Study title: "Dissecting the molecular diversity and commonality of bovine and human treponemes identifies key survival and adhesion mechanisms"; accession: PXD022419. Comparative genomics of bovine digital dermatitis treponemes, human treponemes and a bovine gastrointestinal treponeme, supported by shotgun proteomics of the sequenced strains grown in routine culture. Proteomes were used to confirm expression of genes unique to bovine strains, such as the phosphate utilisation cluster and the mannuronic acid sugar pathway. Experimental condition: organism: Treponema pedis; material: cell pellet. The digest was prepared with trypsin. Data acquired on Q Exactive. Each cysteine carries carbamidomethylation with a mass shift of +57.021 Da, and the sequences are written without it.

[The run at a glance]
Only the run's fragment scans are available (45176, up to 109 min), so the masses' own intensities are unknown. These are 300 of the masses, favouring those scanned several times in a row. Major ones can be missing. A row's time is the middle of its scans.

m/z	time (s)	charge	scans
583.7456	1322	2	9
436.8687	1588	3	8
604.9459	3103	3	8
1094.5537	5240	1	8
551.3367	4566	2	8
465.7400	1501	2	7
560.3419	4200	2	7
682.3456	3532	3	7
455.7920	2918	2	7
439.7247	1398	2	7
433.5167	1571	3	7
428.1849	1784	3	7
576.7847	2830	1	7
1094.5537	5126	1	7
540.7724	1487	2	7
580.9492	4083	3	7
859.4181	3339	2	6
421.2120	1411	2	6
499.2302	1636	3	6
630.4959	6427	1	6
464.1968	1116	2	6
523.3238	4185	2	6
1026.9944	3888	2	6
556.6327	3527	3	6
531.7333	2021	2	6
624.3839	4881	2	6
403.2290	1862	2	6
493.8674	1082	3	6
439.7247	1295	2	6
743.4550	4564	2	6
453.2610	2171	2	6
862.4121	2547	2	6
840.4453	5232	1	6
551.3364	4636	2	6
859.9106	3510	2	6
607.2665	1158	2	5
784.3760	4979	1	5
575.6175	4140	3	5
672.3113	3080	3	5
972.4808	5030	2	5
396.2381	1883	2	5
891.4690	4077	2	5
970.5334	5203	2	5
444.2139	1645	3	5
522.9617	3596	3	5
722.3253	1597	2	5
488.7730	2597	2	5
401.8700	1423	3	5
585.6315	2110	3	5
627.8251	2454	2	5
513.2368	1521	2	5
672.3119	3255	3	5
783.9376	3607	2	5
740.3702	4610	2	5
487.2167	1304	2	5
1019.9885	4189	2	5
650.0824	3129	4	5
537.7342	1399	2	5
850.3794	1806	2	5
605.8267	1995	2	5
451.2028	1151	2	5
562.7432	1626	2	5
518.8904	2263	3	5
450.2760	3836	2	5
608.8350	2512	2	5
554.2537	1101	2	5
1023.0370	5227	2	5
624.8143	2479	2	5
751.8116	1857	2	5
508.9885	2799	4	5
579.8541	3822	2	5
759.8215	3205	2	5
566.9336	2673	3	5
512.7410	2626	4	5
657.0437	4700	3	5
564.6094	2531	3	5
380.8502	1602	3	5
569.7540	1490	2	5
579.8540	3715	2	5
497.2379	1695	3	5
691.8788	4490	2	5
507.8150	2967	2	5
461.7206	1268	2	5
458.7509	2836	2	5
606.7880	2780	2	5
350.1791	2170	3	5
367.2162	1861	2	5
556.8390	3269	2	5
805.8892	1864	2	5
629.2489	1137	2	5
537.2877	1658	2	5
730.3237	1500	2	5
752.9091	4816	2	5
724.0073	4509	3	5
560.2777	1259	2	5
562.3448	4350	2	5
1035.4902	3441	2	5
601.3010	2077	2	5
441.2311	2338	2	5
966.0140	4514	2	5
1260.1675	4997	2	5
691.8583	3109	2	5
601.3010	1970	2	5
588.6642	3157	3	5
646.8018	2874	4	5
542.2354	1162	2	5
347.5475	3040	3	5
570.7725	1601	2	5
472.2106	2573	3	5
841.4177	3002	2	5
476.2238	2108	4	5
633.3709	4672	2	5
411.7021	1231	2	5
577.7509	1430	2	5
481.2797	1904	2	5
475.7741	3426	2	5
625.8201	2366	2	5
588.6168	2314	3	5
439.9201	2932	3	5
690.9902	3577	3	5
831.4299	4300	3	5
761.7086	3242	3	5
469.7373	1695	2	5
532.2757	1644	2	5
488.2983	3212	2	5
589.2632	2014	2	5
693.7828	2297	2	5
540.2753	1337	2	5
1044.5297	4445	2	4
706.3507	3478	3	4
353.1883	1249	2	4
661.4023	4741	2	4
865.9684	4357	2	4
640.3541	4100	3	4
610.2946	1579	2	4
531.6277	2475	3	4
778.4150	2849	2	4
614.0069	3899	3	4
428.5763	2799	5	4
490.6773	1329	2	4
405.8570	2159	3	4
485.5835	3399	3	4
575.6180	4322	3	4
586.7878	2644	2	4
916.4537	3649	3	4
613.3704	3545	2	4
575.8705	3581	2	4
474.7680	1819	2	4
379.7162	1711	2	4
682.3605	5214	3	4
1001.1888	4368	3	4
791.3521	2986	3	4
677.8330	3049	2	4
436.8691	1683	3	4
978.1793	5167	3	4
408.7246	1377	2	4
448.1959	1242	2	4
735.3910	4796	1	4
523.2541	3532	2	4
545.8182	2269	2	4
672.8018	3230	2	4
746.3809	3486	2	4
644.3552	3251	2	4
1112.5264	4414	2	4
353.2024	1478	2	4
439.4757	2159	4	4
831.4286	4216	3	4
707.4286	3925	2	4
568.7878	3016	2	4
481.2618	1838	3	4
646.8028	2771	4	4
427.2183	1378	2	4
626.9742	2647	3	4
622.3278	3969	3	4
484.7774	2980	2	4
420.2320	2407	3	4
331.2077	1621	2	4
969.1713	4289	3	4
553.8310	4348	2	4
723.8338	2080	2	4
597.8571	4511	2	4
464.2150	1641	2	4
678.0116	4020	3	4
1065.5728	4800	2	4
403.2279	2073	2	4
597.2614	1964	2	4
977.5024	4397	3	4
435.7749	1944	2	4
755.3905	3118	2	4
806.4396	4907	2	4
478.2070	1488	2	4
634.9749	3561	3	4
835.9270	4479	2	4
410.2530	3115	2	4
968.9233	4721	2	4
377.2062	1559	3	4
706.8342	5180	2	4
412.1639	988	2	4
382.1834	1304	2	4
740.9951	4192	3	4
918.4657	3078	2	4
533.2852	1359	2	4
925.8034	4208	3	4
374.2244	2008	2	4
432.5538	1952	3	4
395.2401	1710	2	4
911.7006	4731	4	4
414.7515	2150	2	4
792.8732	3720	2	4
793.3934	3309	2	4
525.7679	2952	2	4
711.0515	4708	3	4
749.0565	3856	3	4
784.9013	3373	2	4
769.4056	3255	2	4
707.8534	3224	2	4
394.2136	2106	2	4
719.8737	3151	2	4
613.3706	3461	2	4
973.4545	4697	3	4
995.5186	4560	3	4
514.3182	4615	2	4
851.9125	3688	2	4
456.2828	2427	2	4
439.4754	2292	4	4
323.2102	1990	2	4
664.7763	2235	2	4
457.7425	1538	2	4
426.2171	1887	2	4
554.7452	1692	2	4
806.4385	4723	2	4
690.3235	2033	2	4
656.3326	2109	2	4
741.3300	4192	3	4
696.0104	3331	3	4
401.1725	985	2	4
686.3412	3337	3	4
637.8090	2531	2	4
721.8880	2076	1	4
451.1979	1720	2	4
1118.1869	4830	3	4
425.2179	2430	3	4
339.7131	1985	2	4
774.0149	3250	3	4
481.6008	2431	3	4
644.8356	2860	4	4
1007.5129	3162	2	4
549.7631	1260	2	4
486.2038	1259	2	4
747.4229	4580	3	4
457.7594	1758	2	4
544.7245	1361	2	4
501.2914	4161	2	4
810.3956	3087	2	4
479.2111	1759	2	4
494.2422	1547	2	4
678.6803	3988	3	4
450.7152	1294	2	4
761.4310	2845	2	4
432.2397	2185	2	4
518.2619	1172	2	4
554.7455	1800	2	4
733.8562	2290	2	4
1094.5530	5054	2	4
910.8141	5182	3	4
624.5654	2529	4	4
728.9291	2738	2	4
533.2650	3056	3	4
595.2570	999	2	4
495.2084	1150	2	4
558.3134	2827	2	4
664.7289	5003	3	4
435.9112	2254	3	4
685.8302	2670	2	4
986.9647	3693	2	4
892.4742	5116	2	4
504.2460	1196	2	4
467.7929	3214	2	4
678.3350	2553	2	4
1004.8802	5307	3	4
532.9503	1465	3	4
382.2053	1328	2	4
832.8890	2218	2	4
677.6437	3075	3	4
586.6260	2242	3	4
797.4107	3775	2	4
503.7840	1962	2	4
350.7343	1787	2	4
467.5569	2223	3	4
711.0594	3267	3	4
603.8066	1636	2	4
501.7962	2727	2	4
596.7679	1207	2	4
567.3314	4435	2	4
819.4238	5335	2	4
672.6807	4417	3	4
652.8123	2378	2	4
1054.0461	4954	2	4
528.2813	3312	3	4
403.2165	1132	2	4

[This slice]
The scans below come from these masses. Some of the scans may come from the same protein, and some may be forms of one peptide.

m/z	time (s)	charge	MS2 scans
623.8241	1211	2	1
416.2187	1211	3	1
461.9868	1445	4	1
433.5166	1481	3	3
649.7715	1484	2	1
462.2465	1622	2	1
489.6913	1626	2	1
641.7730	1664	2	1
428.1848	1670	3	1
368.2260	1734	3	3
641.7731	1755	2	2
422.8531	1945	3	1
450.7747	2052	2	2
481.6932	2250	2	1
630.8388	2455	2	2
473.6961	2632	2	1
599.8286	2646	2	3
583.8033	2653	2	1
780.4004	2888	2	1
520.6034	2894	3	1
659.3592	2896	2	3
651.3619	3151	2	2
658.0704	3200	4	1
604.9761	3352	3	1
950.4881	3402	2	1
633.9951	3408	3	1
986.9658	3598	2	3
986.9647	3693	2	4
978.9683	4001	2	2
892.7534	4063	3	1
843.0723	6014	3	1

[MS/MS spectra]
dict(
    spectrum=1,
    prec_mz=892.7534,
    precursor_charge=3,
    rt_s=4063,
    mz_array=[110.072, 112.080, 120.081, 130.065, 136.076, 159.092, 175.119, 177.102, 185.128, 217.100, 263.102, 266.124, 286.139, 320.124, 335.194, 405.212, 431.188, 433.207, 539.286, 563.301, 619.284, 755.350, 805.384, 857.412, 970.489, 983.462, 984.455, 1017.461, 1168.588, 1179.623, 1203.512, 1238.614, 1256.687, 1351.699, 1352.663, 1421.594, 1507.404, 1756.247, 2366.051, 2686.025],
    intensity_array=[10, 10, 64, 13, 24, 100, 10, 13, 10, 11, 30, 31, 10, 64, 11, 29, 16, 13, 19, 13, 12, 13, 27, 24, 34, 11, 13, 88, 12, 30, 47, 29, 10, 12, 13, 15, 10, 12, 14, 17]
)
Sequence: GAHVLYTDIWVSMGEPDSVWEER [90%]
From: Ornithine carbamoyltransferase (argF, S6A930, Treponema pedis)
Annotation:
110.07 → imm H
136.08 → imm Y
159.09 → imm W
175.12 → y1
266.12 → b3
433.21 → y3
619.28 → y4
805.38 → y6
857.41 → b8
970.49 → b9
1017.46 → y8
1203.51 → y10
1421.59 → y12

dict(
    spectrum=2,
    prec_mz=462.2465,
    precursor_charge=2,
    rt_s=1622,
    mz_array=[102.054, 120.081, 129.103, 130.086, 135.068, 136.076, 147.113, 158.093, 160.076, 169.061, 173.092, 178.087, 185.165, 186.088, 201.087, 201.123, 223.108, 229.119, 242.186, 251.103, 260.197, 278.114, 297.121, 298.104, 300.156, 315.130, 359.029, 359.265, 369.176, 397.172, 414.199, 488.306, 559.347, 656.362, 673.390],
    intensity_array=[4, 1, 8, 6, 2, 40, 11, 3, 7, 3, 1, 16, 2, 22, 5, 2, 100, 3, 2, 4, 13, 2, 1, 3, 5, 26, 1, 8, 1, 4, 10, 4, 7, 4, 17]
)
Sequence: SYNAEVLK [99%]
From: V-type ATP synthase subunit E (atpE, S6A019, Treponema pedis)
Annotation:
102.05 → imm E
129.10 → y1-H2O
130.09 → y1-NH3
136.08 → imm Y
147.11 → y1
158.09 → int NA-CO
173.09 → int AE-CO
186.09 → int NA
201.09 → int AE
201.12 → int EV-CO
223.11 → a2
229.12 → int EV
242.19 → y2-H2O
251.10 → b2
260.20 → y2
278.11 → int YN
297.12 → int NAE-H2O
300.16 → int AEV
315.13 → int NAE
359.27 → y3
414.20 → int NAEV
488.31 → y4
559.35 → y5
656.36 → y6-NH3
673.39 → y6

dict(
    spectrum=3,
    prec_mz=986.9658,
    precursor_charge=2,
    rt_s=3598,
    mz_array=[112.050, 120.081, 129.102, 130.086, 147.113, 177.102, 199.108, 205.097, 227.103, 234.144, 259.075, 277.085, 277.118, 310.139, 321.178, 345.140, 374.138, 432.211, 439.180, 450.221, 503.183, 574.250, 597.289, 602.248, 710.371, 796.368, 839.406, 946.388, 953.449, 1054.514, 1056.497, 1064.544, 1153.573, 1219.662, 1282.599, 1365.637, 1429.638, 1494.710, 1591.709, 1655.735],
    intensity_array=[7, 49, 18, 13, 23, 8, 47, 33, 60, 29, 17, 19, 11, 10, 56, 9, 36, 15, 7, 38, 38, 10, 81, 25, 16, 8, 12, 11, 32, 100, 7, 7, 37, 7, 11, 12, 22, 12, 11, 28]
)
Sequence: FGLPEM[Oxidation]EVTNEIFESSK [99%]
From: Ornithine carbamoyltransferase (argF, S6A930, Treponema pedis)
Annotation:
120.08 → imm F
129.10 → y1-H2O
130.09 → y1-NH3
147.11 → y1
177.10 → a2
199.11 → int PE-CO
205.10 → b2
227.10 → int PE
234.14 → y2
259.08 → int EM[Oxidation]-H2O
277.09 → int EM[Oxidation]
277.12 → int FE
321.18 → y3
345.14 → int TNE
374.14 → int PEM[Oxidation]
432.21 → y4-H2O
450.22 → y4
503.18 → int PEM[Oxidation]E
597.29 → y5
602.25 → int PEM[Oxidation]EV
710.37 → y6
839.41 → y7
953.45 → y8
1054.51 → y9
1153.57 → y10
1282.60 → y11
1429.64 → y12
1655.74 → y14

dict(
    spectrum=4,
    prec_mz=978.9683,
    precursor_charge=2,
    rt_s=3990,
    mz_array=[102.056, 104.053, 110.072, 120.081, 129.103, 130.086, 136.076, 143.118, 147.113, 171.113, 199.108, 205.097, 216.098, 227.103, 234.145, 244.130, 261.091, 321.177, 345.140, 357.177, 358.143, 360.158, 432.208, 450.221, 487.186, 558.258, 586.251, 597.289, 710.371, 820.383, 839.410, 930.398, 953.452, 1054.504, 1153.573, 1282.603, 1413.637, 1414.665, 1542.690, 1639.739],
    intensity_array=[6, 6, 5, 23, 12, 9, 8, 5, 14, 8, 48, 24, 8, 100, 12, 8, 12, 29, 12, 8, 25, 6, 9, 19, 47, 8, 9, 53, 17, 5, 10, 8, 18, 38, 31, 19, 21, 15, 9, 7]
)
Against scan 3, the neutral mass is about 15.99 Da lighter. Recurring here: scan 3's y4, y5, y6, y7, y8, y9, y10 and y11. Moved by the same mass: scan 3's y12 to 1413.64, y14 to 1639.74.
Sequence: FGLPEMEVTNEIFESSK [99%]
From: Ornithine carbamoyltransferase (argF, S6A930, Treponema pedis)
Annotation:
102.06 → imm E
104.05 → imm M
120.08 → imm F
129.10 → y1-H2O
130.09 → y1-NH3
143.12 → int GL-CO
147.11 → y1
171.11 → int GL
199.11 → int PE-CO
205.10 → b2
216.10 → int TN
227.10 → int PE
234.15 → y2
261.09 → int EM
321.18 → y3
345.14 → int TNE
357.18 → int NEI
358.14 → int PEM
360.16 → int MEV
432.21 → y4-H2O
450.22 → y4
487.19 → int PEME
586.25 → int PEMEV
597.29 → y5
710.37 → y6
820.38 → y14++
839.41 → y7
953.45 → y8
1054.50 → y9
1153.57 → y10
1282.60 → y11
1413.64 → y12
1542.69 → y13
1639.74 → y14

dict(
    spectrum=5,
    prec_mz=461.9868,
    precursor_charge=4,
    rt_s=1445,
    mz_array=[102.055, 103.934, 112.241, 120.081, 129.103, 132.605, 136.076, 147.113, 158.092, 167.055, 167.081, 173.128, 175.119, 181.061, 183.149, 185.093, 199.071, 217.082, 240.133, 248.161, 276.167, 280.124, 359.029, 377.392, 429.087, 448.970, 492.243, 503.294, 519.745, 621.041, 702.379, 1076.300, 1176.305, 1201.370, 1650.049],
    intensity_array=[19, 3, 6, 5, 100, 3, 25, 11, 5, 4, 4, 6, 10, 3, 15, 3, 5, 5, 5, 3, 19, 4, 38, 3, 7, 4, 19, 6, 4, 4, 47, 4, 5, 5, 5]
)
Sequence: not identified

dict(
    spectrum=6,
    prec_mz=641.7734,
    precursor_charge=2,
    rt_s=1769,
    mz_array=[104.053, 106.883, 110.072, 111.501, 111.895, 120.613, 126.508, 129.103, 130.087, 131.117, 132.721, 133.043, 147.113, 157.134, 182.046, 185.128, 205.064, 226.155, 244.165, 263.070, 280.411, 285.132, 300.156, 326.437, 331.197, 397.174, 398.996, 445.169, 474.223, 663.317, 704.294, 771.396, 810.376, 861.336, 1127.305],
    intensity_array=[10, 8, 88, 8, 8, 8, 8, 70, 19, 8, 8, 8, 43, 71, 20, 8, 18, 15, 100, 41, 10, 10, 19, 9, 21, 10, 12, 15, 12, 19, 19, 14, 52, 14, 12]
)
Sequence: M[Oxidation]GMHFTACSPK [95%]
From: Ornithine carbamoyltransferase (argF, S6A930, Treponema pedis)
Annotation:
104.05 → imm M
110.07 → imm H
129.10 → y1-H2O
130.09 → y1-NH3
133.04 → imm C(cam)
147.11 → y1
205.06 → b2
226.16 → y2-H2O
244.17 → y2
285.13 → int HF
331.20 → y3
474.22 → y8++
663.32 → y6
810.38 → y7

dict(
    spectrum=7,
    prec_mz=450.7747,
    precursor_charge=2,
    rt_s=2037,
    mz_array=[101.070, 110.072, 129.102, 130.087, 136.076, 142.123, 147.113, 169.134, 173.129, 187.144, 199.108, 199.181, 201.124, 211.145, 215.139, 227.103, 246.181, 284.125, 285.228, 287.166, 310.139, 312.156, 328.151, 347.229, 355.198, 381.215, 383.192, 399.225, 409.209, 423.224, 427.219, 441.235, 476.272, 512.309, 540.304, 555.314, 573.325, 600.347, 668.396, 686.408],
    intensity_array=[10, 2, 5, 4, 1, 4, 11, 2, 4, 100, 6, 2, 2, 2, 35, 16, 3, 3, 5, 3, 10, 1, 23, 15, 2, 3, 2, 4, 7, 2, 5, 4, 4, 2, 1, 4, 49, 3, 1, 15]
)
Sequence: TLIPETVK [99%]
From: V-type ATP synthase subunit E (atpE, S6A019, Treponema pedis)
Annotation:
129.10 → y1-H2O
130.09 → y1-NH3
147.11 → y1
173.13 → int TV-CO
187.14 → a2
199.11 → int PE-CO
201.12 → int TV
211.15 → int IP
215.14 → b2
227.10 → int PE
246.18 → y2
287.17 → y5++
310.14 → int PET-H2O
328.15 → int PET
347.23 → y3
427.22 → int PETV
441.24 → int IPET
476.27 → y4
555.31 → y5-H2O
573.33 → y5
668.40 → y6-H2O
686.41 → y6

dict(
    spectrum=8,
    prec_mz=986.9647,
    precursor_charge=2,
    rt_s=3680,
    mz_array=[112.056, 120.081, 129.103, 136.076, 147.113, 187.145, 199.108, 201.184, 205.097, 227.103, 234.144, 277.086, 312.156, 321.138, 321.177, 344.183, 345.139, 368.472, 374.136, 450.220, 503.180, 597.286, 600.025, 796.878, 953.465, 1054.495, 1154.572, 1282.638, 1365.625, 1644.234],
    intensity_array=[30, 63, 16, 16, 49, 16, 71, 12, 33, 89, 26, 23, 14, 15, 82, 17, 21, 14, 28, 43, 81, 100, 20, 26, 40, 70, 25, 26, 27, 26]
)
Same precursor as scan 3. The peaks in common include scan 3's b2, y1, y2, y3, y4, y5, y8 and y9.
Sequence: FGLPEM[Oxidation]EVTNEIFESSK [99%]
From: Ornithine carbamoyltransferase (argF, S6A930, Treponema pedis)
Annotation:
120.08 → imm F
129.10 → y1-H2O
147.11 → y1
199.11 → int PE-CO
205.10 → b2
227.10 → int PE
234.14 → y2
277.09 → int EM[Oxidation]
321.18 → y3
345.14 → int TNE
374.14 → int PEM[Oxidation]
450.22 → y4
503.18 → int PEM[Oxidation]E
597.29 → y5
953.47 → y8
1054.50 → y9

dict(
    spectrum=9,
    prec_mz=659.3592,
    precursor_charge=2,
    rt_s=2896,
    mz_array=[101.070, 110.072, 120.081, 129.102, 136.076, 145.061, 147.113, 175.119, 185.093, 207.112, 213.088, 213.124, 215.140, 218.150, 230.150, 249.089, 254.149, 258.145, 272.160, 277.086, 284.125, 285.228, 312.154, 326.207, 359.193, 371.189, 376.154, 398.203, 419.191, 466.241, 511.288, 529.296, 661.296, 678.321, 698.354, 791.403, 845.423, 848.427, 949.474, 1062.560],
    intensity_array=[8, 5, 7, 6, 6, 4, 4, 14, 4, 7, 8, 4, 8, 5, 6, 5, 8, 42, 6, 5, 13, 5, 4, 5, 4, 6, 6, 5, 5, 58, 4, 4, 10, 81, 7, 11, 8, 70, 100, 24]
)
Sequence: M[Oxidation]EVQLQELIAK [90%]
From: V-type ATP synthase subunit E (atpE, S6A019, Treponema pedis)
Annotation:
101.07 → imm Q
129.10 → y1-H2O
147.11 → y1
213.09 → b2-CH4SO
218.15 → y2
249.09 → a2
277.09 → b2
312.15 → b3-CH4SO
376.15 → b3

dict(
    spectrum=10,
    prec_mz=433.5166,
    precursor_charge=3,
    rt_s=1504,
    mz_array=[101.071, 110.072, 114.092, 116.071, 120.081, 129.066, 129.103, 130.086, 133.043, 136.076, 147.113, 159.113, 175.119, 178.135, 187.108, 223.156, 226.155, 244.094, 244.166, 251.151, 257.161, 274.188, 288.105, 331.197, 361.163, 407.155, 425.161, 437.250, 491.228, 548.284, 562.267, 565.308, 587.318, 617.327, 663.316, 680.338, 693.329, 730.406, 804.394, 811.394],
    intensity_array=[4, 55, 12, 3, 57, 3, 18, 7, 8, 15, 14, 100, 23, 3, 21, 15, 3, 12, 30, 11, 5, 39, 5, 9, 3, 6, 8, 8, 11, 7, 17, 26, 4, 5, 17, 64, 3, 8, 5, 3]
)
Against scan 6, the neutral mass is about 16.00 Da heavier. The peaks in common include that scan's y1, y2, y3 and y6.
Sequence: M[Oxidation]GM[Oxidation]HFTACSPK [99%]
From: Ornithine carbamoyltransferase (argF, S6A930, Treponema pedis)
Annotation:
110.07 → imm H
120.08 → imm F
129.10 → y1-H2O
130.09 → y1-NH3
133.04 → imm C(cam)
147.11 → y1
226.16 → y2-H2O
244.17 → y2
331.20 → y3
425.16 → b4-CH4SO
491.23 → y4
562.27 → y5
663.32 → y6

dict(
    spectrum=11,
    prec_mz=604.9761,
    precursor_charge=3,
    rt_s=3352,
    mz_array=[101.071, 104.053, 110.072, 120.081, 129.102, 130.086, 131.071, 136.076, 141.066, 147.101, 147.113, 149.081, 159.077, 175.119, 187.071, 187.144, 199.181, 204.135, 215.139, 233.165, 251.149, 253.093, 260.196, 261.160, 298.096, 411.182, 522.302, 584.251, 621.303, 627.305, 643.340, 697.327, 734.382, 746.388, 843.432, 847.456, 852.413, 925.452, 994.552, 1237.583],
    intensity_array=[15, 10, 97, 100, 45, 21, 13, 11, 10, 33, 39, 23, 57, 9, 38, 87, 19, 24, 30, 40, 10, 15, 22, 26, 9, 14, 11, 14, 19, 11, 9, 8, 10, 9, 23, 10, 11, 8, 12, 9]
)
Sequence: DAIFLHCLPSFHDLK [90%]
From: Ornithine carbamoyltransferase (argF, S6A930, Treponema pedis)
Annotation:
110.07 → imm H
120.08 → imm F
129.10 → y1-H2O
130.09 → y1-NH3
147.11 → y1
159.08 → a2
187.07 → b2
233.17 → int IF-CO
251.15 → int LH
253.09 → int HD
260.20 → y2
261.16 → int IF
298.10 → int HC
411.18 → int LHC
627.31 → y10++
697.33 → int PSFHDL
746.39 → y6
843.43 → y7

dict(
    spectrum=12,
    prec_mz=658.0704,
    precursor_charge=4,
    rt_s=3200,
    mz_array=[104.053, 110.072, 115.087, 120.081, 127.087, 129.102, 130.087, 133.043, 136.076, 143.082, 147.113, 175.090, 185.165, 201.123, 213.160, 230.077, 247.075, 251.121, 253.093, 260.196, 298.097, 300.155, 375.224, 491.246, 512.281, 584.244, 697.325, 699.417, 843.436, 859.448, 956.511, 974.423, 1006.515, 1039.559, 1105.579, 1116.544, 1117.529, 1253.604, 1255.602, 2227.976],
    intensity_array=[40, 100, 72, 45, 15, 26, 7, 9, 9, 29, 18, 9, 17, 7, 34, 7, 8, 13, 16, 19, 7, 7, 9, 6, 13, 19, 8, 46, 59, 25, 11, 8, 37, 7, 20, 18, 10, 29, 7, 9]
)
Against scan 11, this peptide measures about 816.35 Da heavier. Recurring here: scan 11's y1, y2 and y7.
Sequence: AAMDNADKDAIFLHCLPSFHDLK [90%]
From: Ornithine carbamoyltransferase (argF, S6A930, Treponema pedis)
Annotation:
104.05 → imm M
110.07 → imm H
115.09 → a2
120.08 → imm F
129.10 → y1-H2O
130.09 → y1-NH3
133.04 → imm C(cam)
143.08 → b2
147.11 → y1
230.08 → int DN
247.08 → int MD
253.09 → int HD
260.20 → y2
298.10 → int HC
300.16 → int DAI
375.22 → y3
512.28 → y4
584.24 → int PSFHD
697.33 → int PSFHDL
843.44 → y7
956.51 → y8
1116.54 → y9
1253.60 → y10

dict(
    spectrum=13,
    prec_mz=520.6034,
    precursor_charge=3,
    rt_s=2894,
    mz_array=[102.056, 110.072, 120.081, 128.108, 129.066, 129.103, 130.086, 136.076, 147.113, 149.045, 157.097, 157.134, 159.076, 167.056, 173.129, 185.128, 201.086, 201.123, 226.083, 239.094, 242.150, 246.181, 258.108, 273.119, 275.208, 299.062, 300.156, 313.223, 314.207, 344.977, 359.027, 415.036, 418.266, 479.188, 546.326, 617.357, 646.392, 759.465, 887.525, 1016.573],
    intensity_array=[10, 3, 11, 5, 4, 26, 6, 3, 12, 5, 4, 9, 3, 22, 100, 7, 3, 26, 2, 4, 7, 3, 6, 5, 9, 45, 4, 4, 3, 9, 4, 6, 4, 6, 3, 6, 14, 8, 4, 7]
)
Sequence: SIIADAENEAQTAVK [99%]
From: V-type ATP synthase subunit E (atpE, S6A019, Treponema pedis)
Annotation:
102.06 → imm E
129.10 → y1-H2O
130.09 → y1-NH3
147.11 → y1
173.13 → a2
201.12 → b2
246.18 → y2
258.11 → int ADA
300.16 → int IAD
314.21 → b3
418.27 → y4
546.33 → y5
617.36 → y6

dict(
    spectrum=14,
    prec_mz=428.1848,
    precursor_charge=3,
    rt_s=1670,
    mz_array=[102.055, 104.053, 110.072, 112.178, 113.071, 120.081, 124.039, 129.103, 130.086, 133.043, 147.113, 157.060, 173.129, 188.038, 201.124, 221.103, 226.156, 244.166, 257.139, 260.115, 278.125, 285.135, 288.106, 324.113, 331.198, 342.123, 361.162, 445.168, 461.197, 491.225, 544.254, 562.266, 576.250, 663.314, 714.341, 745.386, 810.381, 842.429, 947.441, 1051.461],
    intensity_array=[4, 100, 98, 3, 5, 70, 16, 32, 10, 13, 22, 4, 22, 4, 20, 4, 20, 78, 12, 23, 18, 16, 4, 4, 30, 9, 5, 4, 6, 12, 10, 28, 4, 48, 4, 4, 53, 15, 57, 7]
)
The same neutral mass as scan 6, at another charge, but 2 min earlier. A modification may sit on another residue here, which would move the fragments between the two sites. Recurring here: scan 6's y1, y2, y3, y6 and y7.
Sequence: MGM[Oxidation]HFTACSPK [85%]; alternatively M[Oxidation]GMHFTACSPK [10%]
Too few site-determining ions to place the modification firmly.
From: Ornithine carbamoyltransferase (argF, S6A930, Treponema pedis)
Annotation for the leading candidate:
104.05 → imm M
110.07 → imm H
120.08 → imm F
129.10 → y1-H2O
130.09 → y1-NH3
133.04 → imm C(cam)
147.11 → y1
226.16 → y2-H2O
244.17 → y2
257.14 → int HF-CO
285.14 → int HF
331.20 → y3
342.12 → int GM[Oxidation]H
491.23 → y4
544.25 → y5-H2O
562.27 → y5
576.25 → y10++
663.31 → y6
810.38 → y7
947.44 → y8

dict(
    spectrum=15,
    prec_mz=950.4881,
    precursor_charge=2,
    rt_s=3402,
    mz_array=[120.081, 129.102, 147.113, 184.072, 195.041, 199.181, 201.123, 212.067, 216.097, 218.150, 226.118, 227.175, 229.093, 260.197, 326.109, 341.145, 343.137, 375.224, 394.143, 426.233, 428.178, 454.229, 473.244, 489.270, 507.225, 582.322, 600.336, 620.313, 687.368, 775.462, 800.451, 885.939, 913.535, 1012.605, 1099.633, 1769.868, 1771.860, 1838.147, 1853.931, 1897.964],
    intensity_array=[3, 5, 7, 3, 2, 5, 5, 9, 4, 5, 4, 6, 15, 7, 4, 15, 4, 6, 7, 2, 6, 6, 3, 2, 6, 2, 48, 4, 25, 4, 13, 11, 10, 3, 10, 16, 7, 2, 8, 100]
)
Sequence: NNNTEDLSVILSPQDLK [99%]
From: V-type ATP synthase subunit E (atpE, S6A019, Treponema pedis)
Annotation:
129.10 → y1-H2O
147.11 → y1
199.18 → int IL-CO
201.12 → int LS
212.07 → b2-NH3
216.10 → int NT
226.12 → int PQ
227.18 → int IL
229.09 → b2
260.20 → y2
326.11 → b3-NH3
341.15 → int PQD
343.14 → b3
375.22 → y3
426.23 → int LSPQ
428.18 → int SPQD
454.23 → int PQDL
582.32 → y5-H2O
600.34 → y5
687.37 → y6
800.45 → y7
913.54 → y8
1012.61 → y9
1099.63 → y10

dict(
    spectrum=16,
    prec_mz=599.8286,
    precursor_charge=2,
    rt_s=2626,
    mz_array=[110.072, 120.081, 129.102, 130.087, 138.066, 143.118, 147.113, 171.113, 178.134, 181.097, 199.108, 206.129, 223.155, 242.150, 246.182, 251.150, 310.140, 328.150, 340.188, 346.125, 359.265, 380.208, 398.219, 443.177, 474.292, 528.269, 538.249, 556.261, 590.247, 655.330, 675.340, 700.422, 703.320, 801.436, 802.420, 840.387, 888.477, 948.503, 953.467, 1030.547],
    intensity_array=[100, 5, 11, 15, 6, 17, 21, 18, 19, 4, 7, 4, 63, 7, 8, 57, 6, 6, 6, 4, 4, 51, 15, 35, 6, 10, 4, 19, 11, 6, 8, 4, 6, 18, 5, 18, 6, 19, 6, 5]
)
Sequence: HLFPTEDLVK [99%]
From: Ornithine carbamoyltransferase (argF, S6A930, Treponema pedis)
Annotation:
110.07 → imm H
120.08 → imm F
129.10 → y1-H2O
130.09 → y1-NH3
147.11 → y1
171.11 → int PT-CO
181.10 → int PT-H2O
199.11 → int PT
223.16 → a2
246.18 → y2
251.15 → b2
310.14 → int PTE-H2O
328.15 → int PTE
346.13 → int TED
359.27 → y3
380.21 → b3-H2O
398.22 → b3
443.18 → int PTED
474.29 → y4
556.26 → int PTEDL
655.33 → int PTEDLV
801.44 → y7
840.39 → b7
948.50 → y8
953.47 → b8

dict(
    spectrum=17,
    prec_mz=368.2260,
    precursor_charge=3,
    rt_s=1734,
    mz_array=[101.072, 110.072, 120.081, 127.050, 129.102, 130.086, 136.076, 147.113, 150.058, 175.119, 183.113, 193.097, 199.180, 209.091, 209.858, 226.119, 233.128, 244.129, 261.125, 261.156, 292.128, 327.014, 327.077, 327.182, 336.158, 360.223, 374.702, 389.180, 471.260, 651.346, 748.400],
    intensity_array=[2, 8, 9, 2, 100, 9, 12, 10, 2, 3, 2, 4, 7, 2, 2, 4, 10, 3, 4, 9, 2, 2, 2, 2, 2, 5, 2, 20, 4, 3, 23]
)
Sequence: LLKPYQVNK [95%]
From: Ornithine carbamoyltransferase (argF, S6A930, Treponema pedis)
Annotation:
101.07 → imm Q
129.10 → y1-H2O
130.09 → y1-NH3
136.08 → imm Y
147.11 → y1
199.18 → a2
244.13 → y2-NH3
261.16 → y2
360.22 → y3
374.70 → y6++
389.18 → int PYQ
471.26 → y4-NH3
651.35 → y5
748.40 → y6

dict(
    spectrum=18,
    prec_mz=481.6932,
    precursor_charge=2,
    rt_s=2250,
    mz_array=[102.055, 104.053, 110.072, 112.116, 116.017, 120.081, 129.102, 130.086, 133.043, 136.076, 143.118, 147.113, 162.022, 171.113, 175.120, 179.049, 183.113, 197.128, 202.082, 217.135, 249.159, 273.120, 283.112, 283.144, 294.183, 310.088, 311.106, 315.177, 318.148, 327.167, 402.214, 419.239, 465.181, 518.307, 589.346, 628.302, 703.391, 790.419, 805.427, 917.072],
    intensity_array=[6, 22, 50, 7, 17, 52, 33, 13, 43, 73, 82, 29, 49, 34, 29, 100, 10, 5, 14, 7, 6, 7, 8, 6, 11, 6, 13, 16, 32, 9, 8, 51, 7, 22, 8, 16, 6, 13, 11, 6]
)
Sequence: AVM[Oxidation]YATMC [50%]; alternatively anything else [50%]
From: Ornithine carbamoyltransferase (argF, S6A930, Treponema pedis), if the peptide is right
Annotation:
104.05 → imm M
133.04 → imm C(cam)
136.08 → imm Y
143.12 → a2
171.11 → b2
179.05 → y1
310.09 → y2
318.15 → b3
Likely also present: GLSNAVPFR (2+, m/z 480.77): y1 175.12, y3 419.24, y4 518.31, y5 589.35, y6 703.39, y7 790.42

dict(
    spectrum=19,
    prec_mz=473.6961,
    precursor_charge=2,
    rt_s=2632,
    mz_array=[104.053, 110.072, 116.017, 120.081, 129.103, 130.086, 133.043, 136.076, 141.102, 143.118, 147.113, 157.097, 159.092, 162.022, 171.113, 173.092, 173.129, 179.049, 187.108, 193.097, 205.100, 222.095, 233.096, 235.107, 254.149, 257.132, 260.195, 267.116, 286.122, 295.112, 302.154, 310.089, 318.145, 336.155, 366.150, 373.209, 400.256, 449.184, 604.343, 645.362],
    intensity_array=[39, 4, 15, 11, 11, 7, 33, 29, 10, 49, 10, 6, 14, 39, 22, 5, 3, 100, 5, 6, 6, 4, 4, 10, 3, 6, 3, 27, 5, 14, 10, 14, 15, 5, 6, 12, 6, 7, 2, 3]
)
Sequence: AVMYATMC [30%]; alternatively anything else [70%]
From: Ornithine carbamoyltransferase (argF, S6A930, Treponema pedis), if the peptide is right
Annotation:
104.05 → imm M
133.04 → imm C(cam)
136.08 → imm Y
143.12 → a2
171.11 → b2
173.09 → int AT
179.05 → y1
205.10 → int TM-CO
233.10 → int TM
235.11 → int YA
267.12 → int MY-CO
295.11 → int MY
302.15 → b3
310.09 → y2
318.15 → int YAT-H2O
336.16 → int YAT
366.15 → int MYA

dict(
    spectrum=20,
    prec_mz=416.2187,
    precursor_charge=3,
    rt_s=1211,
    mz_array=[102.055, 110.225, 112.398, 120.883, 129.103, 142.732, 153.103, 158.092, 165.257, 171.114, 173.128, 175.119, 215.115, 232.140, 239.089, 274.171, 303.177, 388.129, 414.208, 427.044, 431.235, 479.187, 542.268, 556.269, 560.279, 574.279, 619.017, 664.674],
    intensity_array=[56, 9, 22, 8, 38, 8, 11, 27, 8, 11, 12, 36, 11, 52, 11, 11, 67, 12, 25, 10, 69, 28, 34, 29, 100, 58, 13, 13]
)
Sequence: KAAESSIEQAGR [99%]
From: V-type ATP synthase subunit E (atpE, S6A019, Treponema pedis)
Annotation:
102.06 → imm E
158.09 → y1-NH3
175.12 → y1
215.12 → y2-NH3
232.14 → y2
303.18 → y3
414.21 → y4-NH3
431.24 → y4
542.27 → y5-H2O
556.27 → b6-H2O
560.28 → y5
574.28 → b6

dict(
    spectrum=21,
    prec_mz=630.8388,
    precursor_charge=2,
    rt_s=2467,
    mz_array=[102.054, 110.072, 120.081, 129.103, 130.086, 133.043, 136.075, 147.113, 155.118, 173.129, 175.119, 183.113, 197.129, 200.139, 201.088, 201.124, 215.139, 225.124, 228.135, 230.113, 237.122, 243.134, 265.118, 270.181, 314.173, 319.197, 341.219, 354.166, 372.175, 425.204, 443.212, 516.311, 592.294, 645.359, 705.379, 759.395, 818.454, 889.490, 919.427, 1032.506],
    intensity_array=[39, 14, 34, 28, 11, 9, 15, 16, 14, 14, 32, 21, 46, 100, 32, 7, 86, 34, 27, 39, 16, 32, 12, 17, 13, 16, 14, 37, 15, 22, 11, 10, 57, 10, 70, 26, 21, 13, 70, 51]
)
Sequence: ELEAIIGSETAK [99%]
From: V-type ATP synthase subunit E (atpE, S6A019, Treponema pedis)
Annotation:
102.05 → a1
129.10 → y1-H2O
130.09 → y1-NH3
147.11 → y1
200.14 → y2-H2O
201.09 → int EA
201.12 → y2-NH3
215.14 → a2
225.12 → b2-H2O
243.13 → b2
314.17 → int LEA
319.20 → y3
354.17 → b3-H2O
372.18 → b3
425.20 → b4-H2O
443.21 → b4
592.29 → y6
705.38 → y7
818.45 → y8
889.49 → y9
Likely also present: NLLCNEVIER (2+, m/z 630.33): y1 175.12, b2 228.14, b3 341.22, y4 516.31, y5 645.36, y6 759.40, y7 919.43, y8 1032.51

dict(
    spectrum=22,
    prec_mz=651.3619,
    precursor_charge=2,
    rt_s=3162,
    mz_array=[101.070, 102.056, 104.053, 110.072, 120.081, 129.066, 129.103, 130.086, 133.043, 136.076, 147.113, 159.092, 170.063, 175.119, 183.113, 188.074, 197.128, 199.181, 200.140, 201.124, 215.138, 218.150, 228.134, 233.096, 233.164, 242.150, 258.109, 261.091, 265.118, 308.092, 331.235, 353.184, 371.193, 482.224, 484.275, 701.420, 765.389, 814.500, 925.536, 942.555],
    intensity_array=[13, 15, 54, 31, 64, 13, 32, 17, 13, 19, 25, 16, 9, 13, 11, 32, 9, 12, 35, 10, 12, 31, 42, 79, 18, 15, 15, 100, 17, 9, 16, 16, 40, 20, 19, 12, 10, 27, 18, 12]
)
Relative to scan 9, the neutral mass is about 15.99 Da lighter. Recurring here: scan 9's y1 and y2. Shifted by that mass: scan 9's b2 to 261.09.
Sequence: MEVQLQELIAK [99%]
From: V-type ATP synthase subunit E (atpE, S6A019, Treponema pedis)
Annotation:
101.07 → imm Q
102.06 → imm E
104.05 → imm M
129.10 → y1-H2O
130.09 → y1-NH3
147.11 → y1
200.14 → y2-H2O
201.12 → y2-NH3
218.15 → y2
228.13 → int VQ
233.10 → a2
242.15 → int QL
258.11 → int QE
261.09 → b2
331.24 → y3
353.18 → int LQE-H2O
371.19 → int LQE
484.28 → int LQEL
701.42 → y6
814.50 → y7
925.54 → y8-NH3
942.56 → y8

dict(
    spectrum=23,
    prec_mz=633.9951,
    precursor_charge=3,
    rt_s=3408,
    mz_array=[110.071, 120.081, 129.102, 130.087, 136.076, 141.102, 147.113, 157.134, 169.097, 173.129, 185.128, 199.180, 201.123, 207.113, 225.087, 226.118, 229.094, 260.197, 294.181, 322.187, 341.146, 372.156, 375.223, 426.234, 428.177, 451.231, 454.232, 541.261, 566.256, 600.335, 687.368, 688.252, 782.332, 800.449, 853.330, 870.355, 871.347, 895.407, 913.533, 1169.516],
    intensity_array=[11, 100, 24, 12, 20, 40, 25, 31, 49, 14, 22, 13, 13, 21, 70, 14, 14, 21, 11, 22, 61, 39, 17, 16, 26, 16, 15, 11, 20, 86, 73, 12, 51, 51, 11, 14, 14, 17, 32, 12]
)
Same neutral mass as scan 15, in a different charge state and at about the same time. The peaks in common include scan 15's b2, y1, y2, y3, y5, y6, y7 and y8.
Sequence: NNNTEDLSVILSPQDLK [99%]
From: V-type ATP synthase subunit E (atpE, S6A019, Treponema pedis)
Annotation:
129.10 → y1-H2O
130.09 → y1-NH3
147.11 → y1
229.09 → b2
260.20 → y2
341.15 → int PQD
375.22 → y3
426.23 → int LSPQ
428.18 → int SPQD
454.23 → int PQDL
600.34 → y5
687.37 → y6
688.25 → b6
800.45 → y7
870.36 → b8-H2O
871.35 → b8-NH3
913.53 → y8

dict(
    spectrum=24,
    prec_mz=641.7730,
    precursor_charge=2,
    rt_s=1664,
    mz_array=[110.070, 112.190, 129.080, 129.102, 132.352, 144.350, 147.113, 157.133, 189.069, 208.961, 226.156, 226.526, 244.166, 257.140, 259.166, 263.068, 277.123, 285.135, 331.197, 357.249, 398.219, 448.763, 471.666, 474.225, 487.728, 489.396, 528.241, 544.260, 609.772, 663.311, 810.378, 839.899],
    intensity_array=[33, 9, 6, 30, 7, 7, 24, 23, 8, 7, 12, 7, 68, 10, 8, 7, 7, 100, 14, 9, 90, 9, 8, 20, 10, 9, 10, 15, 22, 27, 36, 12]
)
The same precursor as scan 6, but 2 min earlier. A modification may sit on another residue here, which would move the fragments between the two sites. Shared peaks include that scan's y1, y2, y3, y6, y7 and y8++.
Sequence: MGM[Oxidation]HFTACSPK [70%]; alternatively M[Oxidation]GMHFTACSPK [30%]
Too few site-determining ions to place the modification firmly.
From: Ornithine carbamoyltransferase (argF, S6A930, Treponema pedis)
Annotation for the leading candidate:
110.07 → imm H
129.10 → y1-H2O
147.11 → y1
189.07 → b2
226.16 → y2-H2O
244.17 → y2
331.20 → y3
474.23 → y8++
544.26 → y5-H2O
609.77 → parent-CH4SO++
663.31 → y6
810.38 → y7

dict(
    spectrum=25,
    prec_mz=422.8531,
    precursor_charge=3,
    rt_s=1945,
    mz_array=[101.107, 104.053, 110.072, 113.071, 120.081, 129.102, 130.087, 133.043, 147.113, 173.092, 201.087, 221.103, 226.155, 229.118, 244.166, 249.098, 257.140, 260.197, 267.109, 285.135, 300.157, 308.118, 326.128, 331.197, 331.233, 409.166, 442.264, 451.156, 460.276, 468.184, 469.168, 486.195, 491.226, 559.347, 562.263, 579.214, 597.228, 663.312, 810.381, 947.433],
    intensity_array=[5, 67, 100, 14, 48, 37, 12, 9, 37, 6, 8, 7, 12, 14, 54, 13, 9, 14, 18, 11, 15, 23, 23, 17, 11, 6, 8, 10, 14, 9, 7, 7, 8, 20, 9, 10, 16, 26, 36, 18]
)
Against scan 6, this peptide measures about 15.99 Da lighter. Recurring here: that scan's y1, y2, y3, y6 and y7.
Sequence: MGMHFTACSPK [99%]
From: Ornithine carbamoyltransferase (argF, S6A930, Treponema pedis)
Annotation:
101.11 → imm K
104.05 → imm M
110.07 → imm H
120.08 → imm F
129.10 → y1-H2O
130.09 → y1-NH3
133.04 → imm C(cam)
147.11 → y1
173.09 → int TA
226.16 → y2-H2O
244.17 → y2
257.14 → int HF-CO
285.14 → int HF
326.13 → int GMH
331.20 → y3
491.23 → y4
562.26 → y5
663.31 → y6
810.38 → y7
947.43 → y8
Likely also present: EHSDQIVEALK (3+, m/z 423.55): y2 260.20, b2 267.11, y3 331.23, y4 460.28, b4 469.17, y5 559.35, b5 597.23

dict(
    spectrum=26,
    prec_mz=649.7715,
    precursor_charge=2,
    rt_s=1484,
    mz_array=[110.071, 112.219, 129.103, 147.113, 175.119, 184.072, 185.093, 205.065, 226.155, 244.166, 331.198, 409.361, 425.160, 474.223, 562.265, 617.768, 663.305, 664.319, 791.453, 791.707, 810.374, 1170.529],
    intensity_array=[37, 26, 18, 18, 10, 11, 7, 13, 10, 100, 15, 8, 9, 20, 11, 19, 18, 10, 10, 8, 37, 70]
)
The same neutral mass as scan 10, in a different charge state and at about the same time. Recurring here: scan 10's y1, y2, y3, y5 and y6.
Sequence: M[Oxidation]GM[Oxidation]HFTACSPK [99%]
From: Ornithine carbamoyltransferase (argF, S6A930, Treponema pedis)
Annotation:
110.07 → imm H
129.10 → y1-H2O
147.11 → y1
185.09 → int SP
205.07 → b2
226.16 → y2-H2O
244.17 → y2
331.20 → y3
425.16 → b4-CH4SO
474.22 → y8++
562.27 → y5
617.77 → parent-CH4SO++
663.31 → y6
810.37 → y7

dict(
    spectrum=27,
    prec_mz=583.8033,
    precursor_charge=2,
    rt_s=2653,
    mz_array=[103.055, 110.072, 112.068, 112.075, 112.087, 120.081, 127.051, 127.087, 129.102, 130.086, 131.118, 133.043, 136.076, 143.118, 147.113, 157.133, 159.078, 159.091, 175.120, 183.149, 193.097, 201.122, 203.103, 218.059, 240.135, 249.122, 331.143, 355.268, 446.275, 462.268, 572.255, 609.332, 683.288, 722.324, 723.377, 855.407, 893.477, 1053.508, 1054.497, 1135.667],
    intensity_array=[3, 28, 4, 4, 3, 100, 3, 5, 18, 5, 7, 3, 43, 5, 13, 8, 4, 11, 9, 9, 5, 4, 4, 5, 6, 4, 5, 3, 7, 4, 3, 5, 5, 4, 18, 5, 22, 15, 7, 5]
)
Sequence: ICGINFTVSR [99%]
From: 3-phosphoshikimate 1-carboxyvinyltransferase (aroA, S6A8Y1, Treponema pedis)
Annotation:
112.09 → imm R-NH3
120.08 → imm F
133.04 → imm C(cam)
175.12 → y1
201.12 → int TV
218.06 → int CG
249.12 → int FT
331.14 → b3
462.27 → y4
609.33 → y5
723.38 → y6
893.48 → y8
1053.51 → y9

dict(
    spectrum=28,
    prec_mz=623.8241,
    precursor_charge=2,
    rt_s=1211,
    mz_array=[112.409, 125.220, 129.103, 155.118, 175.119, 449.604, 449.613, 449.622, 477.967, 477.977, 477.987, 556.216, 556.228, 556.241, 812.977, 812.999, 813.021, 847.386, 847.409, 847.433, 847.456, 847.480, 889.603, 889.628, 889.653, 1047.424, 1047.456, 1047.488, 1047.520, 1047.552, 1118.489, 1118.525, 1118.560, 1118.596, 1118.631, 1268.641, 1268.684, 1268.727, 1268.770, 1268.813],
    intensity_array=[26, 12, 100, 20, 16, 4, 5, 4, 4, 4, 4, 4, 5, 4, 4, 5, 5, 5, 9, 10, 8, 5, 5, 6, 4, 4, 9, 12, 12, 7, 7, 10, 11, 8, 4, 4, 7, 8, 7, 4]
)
Sequence: KAAESSIEQAGR [90%]
From: V-type ATP synthase subunit E (atpE, S6A019, Treponema pedis)
Annotation:
175.12 → y1
847.43 → y8
1047.52 → y10
1118.56 → y11

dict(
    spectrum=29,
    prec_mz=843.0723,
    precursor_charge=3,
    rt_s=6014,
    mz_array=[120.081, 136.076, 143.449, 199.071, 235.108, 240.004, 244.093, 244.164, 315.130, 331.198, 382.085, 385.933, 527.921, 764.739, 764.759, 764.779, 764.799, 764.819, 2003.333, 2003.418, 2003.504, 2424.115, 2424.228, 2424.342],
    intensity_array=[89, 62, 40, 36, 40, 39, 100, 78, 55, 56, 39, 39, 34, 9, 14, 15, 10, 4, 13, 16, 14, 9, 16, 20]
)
Sequence: DGAAYYDFSAEAVAALFASYLSPK [60%]; alternatively anything else [40%]
From: V-type ATP synthase subunit E (atpE, S6A019, Treponema pedis), if the peptide is right
Annotation:
120.08 → imm F
136.08 → imm Y
235.11 → int AY
244.09 → b3
244.16 → y2
315.13 → b4
331.20 → y3

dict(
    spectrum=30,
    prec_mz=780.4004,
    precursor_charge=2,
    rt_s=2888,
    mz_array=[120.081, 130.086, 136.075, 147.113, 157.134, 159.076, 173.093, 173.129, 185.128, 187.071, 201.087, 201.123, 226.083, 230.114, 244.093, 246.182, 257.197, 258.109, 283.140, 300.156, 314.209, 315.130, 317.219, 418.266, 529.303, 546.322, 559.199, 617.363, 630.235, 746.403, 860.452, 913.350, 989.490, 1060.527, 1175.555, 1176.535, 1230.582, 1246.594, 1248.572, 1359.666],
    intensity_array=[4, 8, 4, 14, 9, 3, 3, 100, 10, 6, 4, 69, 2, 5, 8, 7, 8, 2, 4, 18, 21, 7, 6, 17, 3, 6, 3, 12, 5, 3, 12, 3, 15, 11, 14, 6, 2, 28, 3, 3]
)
The same neutral mass as scan 13, in a different charge state and at about the same time. The peaks in common include that scan's b2, b3, y1, y2, y4, y5 and y6.
Sequence: SIIADAENEAQTAVK [99%]
From: V-type ATP synthase subunit E (atpE, S6A019, Treponema pedis)
Annotation:
130.09 → y1-NH3
147.11 → y1
157.13 → int IA-CO
159.08 → int AD-CO
173.09 → int TA
173.13 → a2
185.13 → int IA
187.07 → int AD
201.09 → int AE
201.12 → b2
226.08 → int EN-H2O
230.11 → int QT
244.09 → int EN
246.18 → y2
258.11 → int ADA
300.16 → int IAD
314.21 → b3
315.13 → int AEN
317.22 → y3
418.27 → y4
529.30 → y5-NH3
546.32 → y5
617.36 → y6
746.40 → y7
860.45 → y8
989.49 → y9
1060.53 → y10
1175.56 → y11
1246.59 → y12
1359.67 → y13

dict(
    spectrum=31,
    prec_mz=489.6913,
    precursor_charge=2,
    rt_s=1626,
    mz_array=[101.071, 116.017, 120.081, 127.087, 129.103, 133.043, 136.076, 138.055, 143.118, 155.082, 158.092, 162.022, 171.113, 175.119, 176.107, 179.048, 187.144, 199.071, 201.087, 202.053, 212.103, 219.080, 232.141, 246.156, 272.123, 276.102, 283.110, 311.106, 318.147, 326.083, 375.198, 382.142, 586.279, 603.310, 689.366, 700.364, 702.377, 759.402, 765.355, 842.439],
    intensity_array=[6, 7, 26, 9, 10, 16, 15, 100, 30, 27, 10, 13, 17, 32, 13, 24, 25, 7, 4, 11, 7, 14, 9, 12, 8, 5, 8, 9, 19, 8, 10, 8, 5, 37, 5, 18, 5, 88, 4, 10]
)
Sequence: AVM[Oxidation]YATM[Oxidation]C [60%]; alternatively anything else [40%]
From: Ornithine carbamoyltransferase (argF, S6A930, Treponema pedis), if the peptide is right
Annotation:
133.04 → imm C(cam)
136.08 → imm Y
143.12 → a2
171.11 → b2
179.05 → y1
318.15 → b3
326.08 → y2

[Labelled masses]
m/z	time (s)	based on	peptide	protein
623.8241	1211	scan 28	KAAESSIEQAGR	atpE
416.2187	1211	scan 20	KAAESSIEQAGR	atpE
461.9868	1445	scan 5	no label	-
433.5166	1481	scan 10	M[Oxidation]GM[Oxidation]HFTACSPK	argF
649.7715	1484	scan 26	M[Oxidation]GM[Oxidation]HFTACSPK	argF
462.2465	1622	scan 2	SYNAEVLK	atpE
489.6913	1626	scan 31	AVM[Oxidation]YATM[Oxidation]C (uncertain)	argF, if the peptide is right
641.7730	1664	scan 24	MGM[Oxidation]HFTACSPK (site uncertain)	argF
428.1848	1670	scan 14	MGM[Oxidation]HFTACSPK (site uncertain)	argF
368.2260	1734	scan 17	LLKPYQVNK	argF
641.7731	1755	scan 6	M[Oxidation]GMHFTACSPK	argF
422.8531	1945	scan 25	MGMHFTACSPK	argF
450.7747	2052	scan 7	TLIPETVK	atpE
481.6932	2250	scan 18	AVM[Oxidation]YATMC (uncertain)	argF, if the peptide is right
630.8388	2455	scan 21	ELEAIIGSETAK	atpE
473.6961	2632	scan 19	AVMYATMC (only a guess)	argF, if the peptide is right
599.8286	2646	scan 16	HLFPTEDLVK	argF
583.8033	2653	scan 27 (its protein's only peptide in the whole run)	ICGINFTVSR	aroA (rests on one peptide)
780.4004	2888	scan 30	SIIADAENEAQTAVK	atpE
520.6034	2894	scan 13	SIIADAENEAQTAVK	atpE
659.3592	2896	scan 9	M[Oxidation]EVQLQELIAK	atpE
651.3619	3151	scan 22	MEVQLQELIAK	atpE
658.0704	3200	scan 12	AAMDNADKDAIFLHCLPSFHDLK	argF
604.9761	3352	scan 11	DAIFLHCLPSFHDLK	argF
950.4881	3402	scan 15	NNNTEDLSVILSPQDLK	atpE
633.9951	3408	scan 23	NNNTEDLSVILSPQDLK	atpE
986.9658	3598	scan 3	FGLPEM[Oxidation]EVTNEIFESSK	argF
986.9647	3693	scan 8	FGLPEM[Oxidation]EVTNEIFESSK	argF
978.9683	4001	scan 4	FGLPEMEVTNEIFESSK	argF
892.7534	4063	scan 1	GAHVLYTDIWVSMGEPDSVWEER	argF
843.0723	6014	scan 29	DGAAYYDFSAEAVAALFASYLSPK (uncertain)	atpE, if the peptide is right

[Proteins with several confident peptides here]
- Scans 1, 3, 4, 6, 8, 10, 11, 12, 14, 16, 17, 24, 25 and 26: 7 peptides of Ornithine carbamoyltransferase (argF, S6A930, Treponema pedis). These scans cover residues 187-207, 232-254, 257-288 and 299-315 of its 338 residues. Scans 18, 19 and 31 may belong here too.
- Scans 2, 7, 9, 13, 15, 20, 21, 22, 23, 28 and 30: 7 peptides of V-type ATP synthase subunit E (atpE, S6A019, Treponema pedis). These scans cover residues 1-11, 37-51, 62-73, 86-113 and 118-134 of its 205 residues. Scan 29 may belong here too.